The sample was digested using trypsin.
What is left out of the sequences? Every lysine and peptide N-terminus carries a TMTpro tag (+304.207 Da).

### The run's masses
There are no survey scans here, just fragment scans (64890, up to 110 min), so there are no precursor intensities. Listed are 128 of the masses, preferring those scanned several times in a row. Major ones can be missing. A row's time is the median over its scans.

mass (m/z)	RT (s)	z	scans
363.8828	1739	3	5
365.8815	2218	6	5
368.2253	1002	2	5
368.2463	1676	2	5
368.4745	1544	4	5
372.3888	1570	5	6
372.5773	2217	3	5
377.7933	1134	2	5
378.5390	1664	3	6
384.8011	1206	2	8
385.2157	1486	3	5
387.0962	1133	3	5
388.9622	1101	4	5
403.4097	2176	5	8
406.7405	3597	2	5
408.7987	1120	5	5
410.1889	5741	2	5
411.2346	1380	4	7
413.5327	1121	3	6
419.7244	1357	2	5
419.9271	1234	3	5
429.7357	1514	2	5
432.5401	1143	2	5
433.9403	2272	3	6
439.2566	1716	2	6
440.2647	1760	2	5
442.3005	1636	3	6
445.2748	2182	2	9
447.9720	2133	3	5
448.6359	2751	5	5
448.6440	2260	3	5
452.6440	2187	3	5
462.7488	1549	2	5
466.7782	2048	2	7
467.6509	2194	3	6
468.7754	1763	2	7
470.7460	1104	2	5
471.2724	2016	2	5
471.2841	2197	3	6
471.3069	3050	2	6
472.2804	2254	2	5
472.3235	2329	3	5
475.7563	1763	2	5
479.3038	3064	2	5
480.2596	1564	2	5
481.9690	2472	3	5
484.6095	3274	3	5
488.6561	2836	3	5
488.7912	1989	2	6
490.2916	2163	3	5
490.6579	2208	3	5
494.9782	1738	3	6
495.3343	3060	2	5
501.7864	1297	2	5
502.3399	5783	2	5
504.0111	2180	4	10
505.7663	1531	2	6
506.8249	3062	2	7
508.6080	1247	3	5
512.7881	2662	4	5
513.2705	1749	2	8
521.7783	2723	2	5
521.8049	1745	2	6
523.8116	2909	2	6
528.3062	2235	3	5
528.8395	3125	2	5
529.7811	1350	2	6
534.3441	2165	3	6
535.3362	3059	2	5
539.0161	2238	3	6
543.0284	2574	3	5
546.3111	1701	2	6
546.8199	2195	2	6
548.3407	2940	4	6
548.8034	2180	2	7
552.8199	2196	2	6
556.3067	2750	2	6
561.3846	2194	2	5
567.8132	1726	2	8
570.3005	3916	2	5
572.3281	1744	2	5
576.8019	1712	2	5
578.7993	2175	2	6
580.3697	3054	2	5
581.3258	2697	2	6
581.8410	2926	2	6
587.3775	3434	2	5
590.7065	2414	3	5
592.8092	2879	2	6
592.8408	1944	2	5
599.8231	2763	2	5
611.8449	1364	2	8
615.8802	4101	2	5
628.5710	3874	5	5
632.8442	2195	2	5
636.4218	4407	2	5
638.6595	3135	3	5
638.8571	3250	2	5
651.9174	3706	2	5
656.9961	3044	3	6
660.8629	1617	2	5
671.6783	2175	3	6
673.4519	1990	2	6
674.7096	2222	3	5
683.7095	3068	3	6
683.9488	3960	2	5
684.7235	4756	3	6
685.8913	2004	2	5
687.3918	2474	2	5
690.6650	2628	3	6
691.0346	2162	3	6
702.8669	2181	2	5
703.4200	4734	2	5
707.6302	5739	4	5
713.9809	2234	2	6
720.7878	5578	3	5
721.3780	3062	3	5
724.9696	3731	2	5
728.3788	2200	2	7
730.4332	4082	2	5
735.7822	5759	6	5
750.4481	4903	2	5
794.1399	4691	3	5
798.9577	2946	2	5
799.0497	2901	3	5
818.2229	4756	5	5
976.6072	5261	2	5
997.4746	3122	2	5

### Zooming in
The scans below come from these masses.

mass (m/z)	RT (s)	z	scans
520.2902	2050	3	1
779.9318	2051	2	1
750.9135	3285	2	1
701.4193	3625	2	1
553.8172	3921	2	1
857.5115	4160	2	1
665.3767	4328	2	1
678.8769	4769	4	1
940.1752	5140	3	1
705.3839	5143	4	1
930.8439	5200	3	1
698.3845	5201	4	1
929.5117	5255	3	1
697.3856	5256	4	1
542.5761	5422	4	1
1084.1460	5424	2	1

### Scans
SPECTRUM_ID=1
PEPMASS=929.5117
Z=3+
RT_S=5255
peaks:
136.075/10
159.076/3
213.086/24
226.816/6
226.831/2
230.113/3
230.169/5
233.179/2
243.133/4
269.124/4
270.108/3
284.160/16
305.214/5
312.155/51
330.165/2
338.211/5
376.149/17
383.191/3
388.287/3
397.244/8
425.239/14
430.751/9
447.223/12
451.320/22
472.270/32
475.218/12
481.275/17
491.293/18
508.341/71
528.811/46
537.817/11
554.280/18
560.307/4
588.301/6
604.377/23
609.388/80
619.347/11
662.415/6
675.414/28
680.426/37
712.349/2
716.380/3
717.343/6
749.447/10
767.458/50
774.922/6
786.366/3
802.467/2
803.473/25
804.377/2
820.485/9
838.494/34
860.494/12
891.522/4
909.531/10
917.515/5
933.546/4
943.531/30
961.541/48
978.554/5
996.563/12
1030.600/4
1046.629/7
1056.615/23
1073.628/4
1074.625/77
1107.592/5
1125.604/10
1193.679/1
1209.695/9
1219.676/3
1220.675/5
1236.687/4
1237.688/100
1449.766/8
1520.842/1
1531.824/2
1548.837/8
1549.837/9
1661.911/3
Proposed sequence: WLAQGTIYPDVIESAASATGK - near certain
Identified fragments:
136.08 imm Y
159.08 internal GT
213.09 internal PD
230.11 internal SAA
243.13 internal IE
305.21 whole tag
312.16 internal PDV
330.17 internal IES
376.15 internal YPD
425.24 internal PDVI
451.32 y1
475.22 internal YPDV
491.29 b1
508.34 y2
554.28 internal PDVIE
604.38 b2
609.39 y3
662.42 y4-18
675.41 b3
680.43 y4
749.45 y5-18
767.46 y5
803.47 b4
820.49 y6-18
838.49 y6
860.49 b5
891.52 y7-18
909.53 y7
933.55 a6
943.53 b6-18
961.54 b6
978.55 y8-18
996.56 y8
1046.63 a7
1056.62 b7-18
1074.63 b7
1107.59 y9-18
1125.60 y9
1209.70 a8
1219.68 b8-18
1220.68 b8-18 iso1
1237.69 b8
1449.77 b10
1520.84 a11
1548.84 b11
1549.84 y13
1661.91 b12

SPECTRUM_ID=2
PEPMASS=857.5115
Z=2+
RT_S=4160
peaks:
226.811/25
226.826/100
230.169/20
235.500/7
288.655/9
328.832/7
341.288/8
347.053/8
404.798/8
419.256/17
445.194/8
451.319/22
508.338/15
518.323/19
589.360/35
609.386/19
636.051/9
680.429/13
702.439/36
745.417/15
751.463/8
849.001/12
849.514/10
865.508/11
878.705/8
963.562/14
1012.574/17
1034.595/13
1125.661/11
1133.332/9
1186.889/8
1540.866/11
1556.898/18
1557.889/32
Proposed sequence: NVAIFNAATGK - near certain
Identified fragments:
419.26 b1
451.32 y1
508.34 y2
518.32 b2
589.36 b3
609.39 y3
680.43 y4
702.44 b4
751.46 y5
849.00 prec-17^2
849.51 b5
865.51 y6
963.56 b6
1012.57 y7
1034.60 b7
1125.66 y8

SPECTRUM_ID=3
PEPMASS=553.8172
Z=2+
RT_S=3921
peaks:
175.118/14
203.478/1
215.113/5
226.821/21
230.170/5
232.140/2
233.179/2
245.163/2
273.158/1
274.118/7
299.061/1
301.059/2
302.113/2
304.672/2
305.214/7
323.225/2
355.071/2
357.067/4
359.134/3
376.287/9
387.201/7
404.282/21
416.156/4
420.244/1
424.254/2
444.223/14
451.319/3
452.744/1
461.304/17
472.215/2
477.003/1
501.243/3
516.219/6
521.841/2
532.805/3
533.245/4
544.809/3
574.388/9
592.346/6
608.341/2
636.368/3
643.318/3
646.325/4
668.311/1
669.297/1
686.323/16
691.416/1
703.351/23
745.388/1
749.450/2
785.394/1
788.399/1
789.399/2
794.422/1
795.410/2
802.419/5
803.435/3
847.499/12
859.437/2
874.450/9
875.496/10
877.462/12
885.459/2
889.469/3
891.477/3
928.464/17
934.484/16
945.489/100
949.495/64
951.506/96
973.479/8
Proposed sequence: VGIN[-17.0265]GFGR - toss-up
Identified fragments:
175.12 y1
215.11 y2-17
232.14 y2
302.11 internal N[-17.0265]GF
305.21 whole tag
359.13 internal N[-17.0265]GFG
376.29 a1
404.28 b1
461.30 b2
516.22 y5-17
533.25 y5
544.81 prec-18^2
574.39 b3
646.33 y6
686.32 y7-17
703.35 y7
847.50 a6
875.50 b6

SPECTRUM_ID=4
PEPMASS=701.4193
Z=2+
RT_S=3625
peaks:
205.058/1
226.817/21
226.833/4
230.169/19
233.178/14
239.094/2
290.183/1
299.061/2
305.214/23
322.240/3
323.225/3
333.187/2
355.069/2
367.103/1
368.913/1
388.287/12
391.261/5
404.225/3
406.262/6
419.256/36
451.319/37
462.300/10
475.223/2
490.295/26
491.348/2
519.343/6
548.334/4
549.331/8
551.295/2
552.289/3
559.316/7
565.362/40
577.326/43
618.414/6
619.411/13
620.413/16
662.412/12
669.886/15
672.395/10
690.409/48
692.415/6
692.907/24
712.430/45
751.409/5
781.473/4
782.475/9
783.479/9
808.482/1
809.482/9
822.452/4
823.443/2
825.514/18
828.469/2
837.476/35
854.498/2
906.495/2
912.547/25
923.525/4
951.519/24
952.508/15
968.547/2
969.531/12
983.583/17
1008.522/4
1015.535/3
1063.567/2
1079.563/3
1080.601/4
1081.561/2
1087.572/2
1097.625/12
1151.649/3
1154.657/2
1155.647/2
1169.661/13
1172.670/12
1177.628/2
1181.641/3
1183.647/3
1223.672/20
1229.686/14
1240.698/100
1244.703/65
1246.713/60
Proposed sequence: NASLFNK - near certain
Identified fragments:
305.21 whole tag
391.26 a1
419.26 b1
451.32 y1
462.30 a2
490.30 b2
548.33 y2-17
549.33 a3
559.32 b3-18
565.36 y2
577.33 b3
662.41 a4
672.40 b4-18
690.41 b4
692.42 prec-18^2
692.91 prec-17^2
712.43 y3
808.48 y4-17
809.48 a5
825.51 y4
837.48 b5
912.55 y5
923.53 a6
951.52 b6
983.58 y6
Likely co-fragmented peptide: TLVYPAK, 2+, precursor 700.44. Ions: b2 519.34, b3 618.41, y3 619.41, b4 781.47, y4 782.48

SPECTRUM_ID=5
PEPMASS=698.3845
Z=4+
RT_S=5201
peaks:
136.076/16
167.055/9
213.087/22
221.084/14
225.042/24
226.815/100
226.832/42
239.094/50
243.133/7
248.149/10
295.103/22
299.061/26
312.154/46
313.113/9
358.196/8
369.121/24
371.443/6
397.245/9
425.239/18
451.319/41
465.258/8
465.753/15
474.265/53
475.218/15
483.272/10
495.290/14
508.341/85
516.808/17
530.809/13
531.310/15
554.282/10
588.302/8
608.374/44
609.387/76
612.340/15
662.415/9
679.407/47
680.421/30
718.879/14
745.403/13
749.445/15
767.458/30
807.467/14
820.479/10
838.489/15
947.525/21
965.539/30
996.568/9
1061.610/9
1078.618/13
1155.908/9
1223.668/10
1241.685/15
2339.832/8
Compared with scan 1, this peptide measures about 4.00 Da heavier. The peaks in common include scan 1's y1, y2, y3, y4, y5, y6 and y8. Shifted by that mass: that scan's b1 to 495.29, b2 to 608.37, b3 to 679.41, b4 to 807.47, b6 to 965.54.
Proposed sequence: W[+3.9949]LAQGTIYPDVIESAASATGK - very likely
Identified fragments:
136.08 imm Y
213.09 internal PD
243.13 internal IE
312.15 internal PDV
425.24 internal PDVI
451.32 y1
475.22 internal YPDV
495.29 b1
508.34 y2
554.28 internal PDVIE
608.37 b2
609.39 y3
662.42 y4-18
679.41 b3
680.42 y4
749.45 y5-18
767.46 y5
807.47 b4
820.48 y6-18
838.49 y6
947.53 b6-18
965.54 b6
996.57 y8
1061.61 b7-17
1078.62 b7
1223.67 b8-18
1241.69 b8

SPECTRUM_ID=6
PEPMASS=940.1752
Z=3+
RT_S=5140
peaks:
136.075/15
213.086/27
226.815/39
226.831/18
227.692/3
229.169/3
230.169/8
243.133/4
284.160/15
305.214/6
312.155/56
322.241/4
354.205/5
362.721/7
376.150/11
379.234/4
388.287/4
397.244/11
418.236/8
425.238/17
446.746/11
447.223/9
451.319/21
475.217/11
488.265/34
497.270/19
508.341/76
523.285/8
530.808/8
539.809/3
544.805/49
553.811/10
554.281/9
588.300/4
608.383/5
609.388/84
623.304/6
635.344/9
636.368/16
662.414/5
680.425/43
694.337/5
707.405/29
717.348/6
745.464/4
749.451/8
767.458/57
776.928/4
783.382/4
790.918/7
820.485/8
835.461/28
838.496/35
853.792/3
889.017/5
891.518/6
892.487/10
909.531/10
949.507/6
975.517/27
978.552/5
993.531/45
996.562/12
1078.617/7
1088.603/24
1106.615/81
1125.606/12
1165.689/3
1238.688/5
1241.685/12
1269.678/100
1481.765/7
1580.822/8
Compared with scan 1, the neutral mass is about 31.99 Da heavier. The peaks in common include scan 1's y2, y3, y4, y5, y6, y7, y8 and y9. Shifted by that mass: scan 1's b1 to 523.29, b2 to 636.37, b3 to 707.41, b4 to 835.46, b5 to 892.49.
Proposed sequence: W[+31.9898]LAQGTIYPDVIESAASATGK - very likely
Identified fragments:
136.08 imm Y
213.09 internal PD
243.13 internal IE
305.21 whole tag
312.16 internal PDV
376.15 internal YPD
425.24 internal PDVI
451.32 y1
475.22 internal YPDV
508.34 y2
523.29 b1
554.28 internal PDVIE
609.39 y3
636.37 b2
662.41 y4-18
680.43 y4
707.41 b3
749.45 y5-18
767.46 y5
820.49 y6-18
835.46 b4
838.50 y6
891.52 y7-18
892.49 b5
909.53 y7
975.52 b6-18
978.55 y8-18
993.53 b6
996.56 y8
1078.62 a7
1088.60 b7-18
1106.62 b7
1125.61 y9
1238.69 y10
1241.69 a8
1269.68 b8
1481.77 b10
1580.82 b11

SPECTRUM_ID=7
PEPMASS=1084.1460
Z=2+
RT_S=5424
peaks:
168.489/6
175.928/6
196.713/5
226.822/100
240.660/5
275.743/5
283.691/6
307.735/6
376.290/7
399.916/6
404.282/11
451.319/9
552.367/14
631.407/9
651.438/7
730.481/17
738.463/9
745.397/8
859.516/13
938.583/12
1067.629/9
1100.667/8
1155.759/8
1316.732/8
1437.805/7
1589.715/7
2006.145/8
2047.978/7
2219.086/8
Proposed sequence: VNLVEQLESLSVTK - near certain
Identified fragments:
376.29 a1
404.28 b1
451.32 y1
552.37 y2
631.41 b3
651.44 y3
730.48 b4
738.46 y4
859.52 b5
938.58 y6
1067.63 y7
1100.67 b7
1316.73 b9
1437.81 y10

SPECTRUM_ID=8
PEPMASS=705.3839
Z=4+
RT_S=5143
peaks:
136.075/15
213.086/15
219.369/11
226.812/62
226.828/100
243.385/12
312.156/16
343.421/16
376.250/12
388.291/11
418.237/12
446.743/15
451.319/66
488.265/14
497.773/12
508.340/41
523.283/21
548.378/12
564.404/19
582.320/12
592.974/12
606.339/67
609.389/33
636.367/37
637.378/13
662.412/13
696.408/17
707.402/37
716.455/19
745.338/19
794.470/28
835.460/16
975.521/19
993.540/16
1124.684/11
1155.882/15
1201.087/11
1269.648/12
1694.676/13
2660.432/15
Proposed sequence: W[+31.9898]LAQGTIYPDVIESAASATGK - toss-up
Identified fragments:
136.08 imm Y
312.16 internal PDV
451.32 y1
508.34 y2
523.28 b1
609.39 y3
636.37 b2
662.41 y4-18
707.40 b3
835.46 b4
975.52 b6-18
993.54 b6

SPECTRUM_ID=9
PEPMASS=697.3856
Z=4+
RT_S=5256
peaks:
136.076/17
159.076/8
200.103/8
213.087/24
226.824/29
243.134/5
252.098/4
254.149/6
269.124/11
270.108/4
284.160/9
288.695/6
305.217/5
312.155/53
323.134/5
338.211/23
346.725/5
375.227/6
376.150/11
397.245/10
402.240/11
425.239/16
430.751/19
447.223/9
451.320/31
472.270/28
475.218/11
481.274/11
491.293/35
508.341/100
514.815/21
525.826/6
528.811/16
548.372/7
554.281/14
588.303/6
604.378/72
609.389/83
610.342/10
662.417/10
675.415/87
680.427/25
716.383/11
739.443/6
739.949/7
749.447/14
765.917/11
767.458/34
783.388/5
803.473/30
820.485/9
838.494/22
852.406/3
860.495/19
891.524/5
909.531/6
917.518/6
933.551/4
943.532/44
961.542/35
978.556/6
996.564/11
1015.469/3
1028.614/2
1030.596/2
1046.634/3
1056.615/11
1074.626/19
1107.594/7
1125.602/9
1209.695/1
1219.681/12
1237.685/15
Same neutral mass as scan 1, in a different charge state and at about the same time. Shared peaks include scan 1's y2, y3, y4, y5, y6, y7, y8 and y9.
Proposed sequence: WLAQGTIYPDVIESAASATGK - near certain
Identified fragments:
136.08 imm Y
159.08 internal GT
200.10 internal AQ
213.09 internal PD
243.13 internal IE
305.22 whole tag
312.16 internal PDV
375.23 y5-18^2
376.15 internal YPD
425.24 internal PDVI
451.32 y1
475.22 internal YPDV
491.29 b1
508.34 y2
554.28 internal PDVIE
604.38 b2
609.39 y3
662.42 y4-18
675.42 b3
680.43 y4
749.45 y5-18
767.46 y5
803.47 b4
820.49 y6-18
838.49 y6
860.50 b5
891.52 y7-18
909.53 y7
933.55 a6
943.53 b6-18
961.54 b6
978.56 y8-18
996.56 y8
1046.63 a7
1056.62 b7-18
1074.63 b7
1107.59 y9-18
1125.60 y9
1209.70 a8
1219.68 b8-18
1237.69 b8

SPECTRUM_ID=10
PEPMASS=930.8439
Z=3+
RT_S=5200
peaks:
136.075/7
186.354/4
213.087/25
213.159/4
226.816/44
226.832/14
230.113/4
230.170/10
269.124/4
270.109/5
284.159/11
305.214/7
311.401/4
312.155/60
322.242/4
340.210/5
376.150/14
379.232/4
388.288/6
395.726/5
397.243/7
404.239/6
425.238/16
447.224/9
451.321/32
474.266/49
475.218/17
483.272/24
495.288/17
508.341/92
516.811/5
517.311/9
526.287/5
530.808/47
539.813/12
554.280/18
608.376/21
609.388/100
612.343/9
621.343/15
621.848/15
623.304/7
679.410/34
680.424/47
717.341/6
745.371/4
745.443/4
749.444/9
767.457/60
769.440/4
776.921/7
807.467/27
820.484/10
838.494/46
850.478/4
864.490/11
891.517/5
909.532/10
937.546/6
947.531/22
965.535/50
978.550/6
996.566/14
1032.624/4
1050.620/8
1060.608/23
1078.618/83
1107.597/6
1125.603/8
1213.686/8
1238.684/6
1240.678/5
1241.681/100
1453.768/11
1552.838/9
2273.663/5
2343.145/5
Same neutral mass as scan 5, at another charge and at about the same time. Shared peaks include scan 5's b8, y1, y2, y3, y4, y5, y6 and y8.
Proposed sequence: W[+3.9949]LAQGTIYPDVIESAASATGK - very likely
Identified fragments:
136.08 imm Y
213.09 internal PD
213.16 internal VI
230.11 internal SAA
305.21 whole tag
312.16 internal PDV
376.15 internal YPD
425.24 internal PDVI
451.32 y1
475.22 internal YPDV
495.29 b1
508.34 y2
554.28 internal PDVIE
608.38 b2
609.39 y3
679.41 b3
680.42 y4
749.44 y5-18
767.46 y5
807.47 b4
820.48 y6-18
838.49 y6
864.49 b5
891.52 y7-18
909.53 y7
937.55 a6
947.53 b6-18
965.54 b6
978.55 y8-18
996.57 y8
1050.62 a7
1060.61 b7-18
1078.62 b7
1107.60 y9-18
1125.60 y9
1213.69 a8
1238.68 y10
1241.68 b8
1453.77 b10
1552.84 b11

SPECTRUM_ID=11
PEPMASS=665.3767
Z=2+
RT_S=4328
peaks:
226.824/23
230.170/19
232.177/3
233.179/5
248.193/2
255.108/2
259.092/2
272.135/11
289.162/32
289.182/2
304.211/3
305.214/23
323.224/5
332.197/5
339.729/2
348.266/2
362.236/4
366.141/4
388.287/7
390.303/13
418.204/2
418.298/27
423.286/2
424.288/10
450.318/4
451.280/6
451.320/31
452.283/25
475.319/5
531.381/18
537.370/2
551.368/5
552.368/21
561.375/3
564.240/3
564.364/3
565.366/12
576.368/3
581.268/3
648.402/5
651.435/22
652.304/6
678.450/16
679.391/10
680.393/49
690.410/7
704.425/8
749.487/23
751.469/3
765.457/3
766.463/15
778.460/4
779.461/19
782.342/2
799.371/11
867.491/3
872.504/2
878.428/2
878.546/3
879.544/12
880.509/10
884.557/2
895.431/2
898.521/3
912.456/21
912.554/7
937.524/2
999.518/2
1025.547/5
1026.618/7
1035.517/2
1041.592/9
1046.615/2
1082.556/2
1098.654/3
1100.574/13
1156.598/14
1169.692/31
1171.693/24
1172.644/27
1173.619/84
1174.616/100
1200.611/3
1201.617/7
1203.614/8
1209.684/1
Proposed sequence: IIFAYENR - near certain
Identified fragments:
272.14 y2-17
289.16 y2
305.21 whole tag
332.20 internal IFA
390.30 a1
418.20 y3
418.30 b1
531.38 b2
564.24 y4-17
581.27 y4
652.30 y5
678.45 b3
749.49 b4
782.34 y6-17
799.37 y6
884.56 a5
895.43 y7-17
912.46 y7
912.55 b5
1041.59 b6

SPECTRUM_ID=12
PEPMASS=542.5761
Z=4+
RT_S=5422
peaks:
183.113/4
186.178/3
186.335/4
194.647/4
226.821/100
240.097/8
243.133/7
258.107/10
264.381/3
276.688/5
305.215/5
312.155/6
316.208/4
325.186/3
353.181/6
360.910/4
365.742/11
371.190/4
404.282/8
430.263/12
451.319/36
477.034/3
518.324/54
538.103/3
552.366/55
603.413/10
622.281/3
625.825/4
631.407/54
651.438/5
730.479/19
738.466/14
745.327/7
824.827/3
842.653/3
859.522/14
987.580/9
Same neutral mass as scan 7, in a different charge state and at about the same time. The peaks in common include scan 7's b1, b3, b4, b5, y1, y2, y3 and y4.
Proposed sequence: VNLVEQLESLSVTK - near certain
Identified fragments:
240.10 internal EQ-18
243.13 internal LE
258.11 internal EQ
276.69 y2^2
305.22 whole tag
353.18 internal EQL-18
371.19 internal EQL
404.28 b1
451.32 y1
518.32 b2
552.37 y2
603.41 a3
631.41 b3
651.44 y3
730.48 b4
738.47 y4
859.52 b5
987.58 b6

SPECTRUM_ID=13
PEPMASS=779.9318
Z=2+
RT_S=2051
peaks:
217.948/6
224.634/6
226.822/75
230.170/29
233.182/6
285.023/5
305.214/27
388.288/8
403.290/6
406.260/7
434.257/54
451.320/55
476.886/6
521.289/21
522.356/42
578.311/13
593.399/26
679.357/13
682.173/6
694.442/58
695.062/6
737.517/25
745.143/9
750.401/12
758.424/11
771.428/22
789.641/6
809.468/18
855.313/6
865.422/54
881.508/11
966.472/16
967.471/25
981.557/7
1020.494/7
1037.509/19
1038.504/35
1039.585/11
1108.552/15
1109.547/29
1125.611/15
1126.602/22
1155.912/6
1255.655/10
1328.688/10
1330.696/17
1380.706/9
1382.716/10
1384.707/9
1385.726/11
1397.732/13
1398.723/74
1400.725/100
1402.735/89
Proposed sequence: ESGTADTAAK - near certain
Identified fragments:
305.21 whole tag
406.26 a1
434.26 b1
451.32 y1
521.29 b2
522.36 y2
578.31 b3
593.40 y3
679.36 b4
694.44 y4
750.40 b5
771.43 prec-17^2
809.47 y5
865.42 b6
966.47 b7
981.56 y7
1037.51 b8
1108.55 b9
1125.61 y9

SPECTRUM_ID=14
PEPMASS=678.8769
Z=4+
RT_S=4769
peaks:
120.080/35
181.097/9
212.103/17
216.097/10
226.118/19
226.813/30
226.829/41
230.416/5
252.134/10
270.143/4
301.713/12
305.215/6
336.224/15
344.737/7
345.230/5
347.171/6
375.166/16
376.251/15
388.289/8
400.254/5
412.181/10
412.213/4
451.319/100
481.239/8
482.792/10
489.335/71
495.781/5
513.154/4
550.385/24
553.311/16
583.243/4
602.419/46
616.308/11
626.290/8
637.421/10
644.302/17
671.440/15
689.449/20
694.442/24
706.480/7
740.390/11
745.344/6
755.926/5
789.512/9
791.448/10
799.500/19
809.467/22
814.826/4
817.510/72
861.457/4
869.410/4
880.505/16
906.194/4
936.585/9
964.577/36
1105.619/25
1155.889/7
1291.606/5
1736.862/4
Proposed sequence: ALLSQFPTAPNYPQADGSVK - near certain
Identified fragments:
120.08 imm F
212.10 internal PN
216.10 internal SQ
226.12 internal PQ
252.13 internal PTA-18
270.14 internal PTA
305.22 whole tag
375.17 internal PNY
376.25 b1
412.18 internal PQAD
451.32 y1
481.24 internal PTAPN
489.34 b2
495.78 y7-18^2
550.39 y2
553.31 y8^2
602.42 b3
637.42 y3
644.30 internal PTAPNY
671.44 b4-18
689.45 b4
694.44 y4
740.39 y11^2
789.51 a5
799.50 b5-18
809.47 y5
817.51 b5
880.51 y6
936.59 a6
964.58 b6
1105.62 y8

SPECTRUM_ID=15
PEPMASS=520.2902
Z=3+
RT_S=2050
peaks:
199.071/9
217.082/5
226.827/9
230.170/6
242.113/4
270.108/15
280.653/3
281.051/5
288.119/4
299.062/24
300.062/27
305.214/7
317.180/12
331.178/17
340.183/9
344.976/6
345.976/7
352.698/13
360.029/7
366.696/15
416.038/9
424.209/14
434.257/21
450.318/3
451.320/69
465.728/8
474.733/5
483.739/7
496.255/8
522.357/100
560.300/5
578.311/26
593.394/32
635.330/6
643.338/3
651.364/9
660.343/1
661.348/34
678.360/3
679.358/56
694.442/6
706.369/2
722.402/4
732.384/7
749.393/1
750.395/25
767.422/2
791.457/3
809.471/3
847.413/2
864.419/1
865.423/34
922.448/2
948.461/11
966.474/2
Same neutral mass as scan 13, at another charge and at about the same time. Recurring here: scan 13's b5, b6, b7, y1, y2, y3, y4 and y5.
Proposed sequence: ESGTADTAAK - near certain
Identified fragments:
199.07 internal DT-18
217.08 internal DT
270.11 internal TAD-18
288.12 internal TAD
305.21 whole tag
434.26 b1
451.32 y1
522.36 y2
560.30 b3-18
578.31 b3
593.39 y3
651.36 a4
661.35 b4-18
679.36 b4
694.44 y4
722.40 a5
732.38 b5-18
750.40 b5
791.46 y5-18
809.47 y5
847.41 b6-18
865.42 b6
948.46 b7-18
966.47 b7

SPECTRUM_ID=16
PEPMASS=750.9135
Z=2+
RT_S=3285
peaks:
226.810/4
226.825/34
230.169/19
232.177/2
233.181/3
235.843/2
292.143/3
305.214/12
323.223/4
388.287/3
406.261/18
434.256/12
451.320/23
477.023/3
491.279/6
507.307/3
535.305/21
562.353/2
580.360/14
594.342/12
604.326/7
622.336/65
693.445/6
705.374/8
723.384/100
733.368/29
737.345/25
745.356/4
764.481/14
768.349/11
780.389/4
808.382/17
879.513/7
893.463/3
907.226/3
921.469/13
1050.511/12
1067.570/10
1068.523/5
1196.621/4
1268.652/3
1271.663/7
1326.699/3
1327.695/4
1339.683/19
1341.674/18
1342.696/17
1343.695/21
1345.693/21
Proposed sequence: EGMN[+0.9840]AIEK - near certain
Identified fragments:
305.21 whole tag
406.26 a1
434.26 b1
451.32 y1
491.28 b2
562.35 y2-18
580.36 y2
693.45 y3
737.35 b4
764.48 y4
780.39 a5
808.38 b5
879.51 y5
921.47 b6
1050.51 b7
1067.57 y7

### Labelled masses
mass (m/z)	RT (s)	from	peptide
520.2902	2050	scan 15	ESGTADTAAK
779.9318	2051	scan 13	ESGTADTAAK
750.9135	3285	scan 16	EGMN[+0.9840]AIEK
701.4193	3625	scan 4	NASLFNK
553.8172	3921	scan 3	VGIN[-17.0265]GFGR (uncertain)
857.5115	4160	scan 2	NVAIFNAATGK
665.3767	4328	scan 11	IIFAYENR
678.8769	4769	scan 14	ALLSQFPTAPNYPQADGSVK
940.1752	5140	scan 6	W[+31.9898]LAQGTIYPDVIESAASATGK
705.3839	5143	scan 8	W[+31.9898]LAQGTIYPDVIESAASATGK (only a guess)
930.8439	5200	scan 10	W[+3.9949]LAQGTIYPDVIESAASATGK
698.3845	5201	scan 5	W[+3.9949]LAQGTIYPDVIESAASATGK
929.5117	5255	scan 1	WLAQGTIYPDVIESAASATGK
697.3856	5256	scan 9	WLAQGTIYPDVIESAASATGK
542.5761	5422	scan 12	VNLVEQLESLSVTK
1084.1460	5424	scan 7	VNLVEQLESLSVTK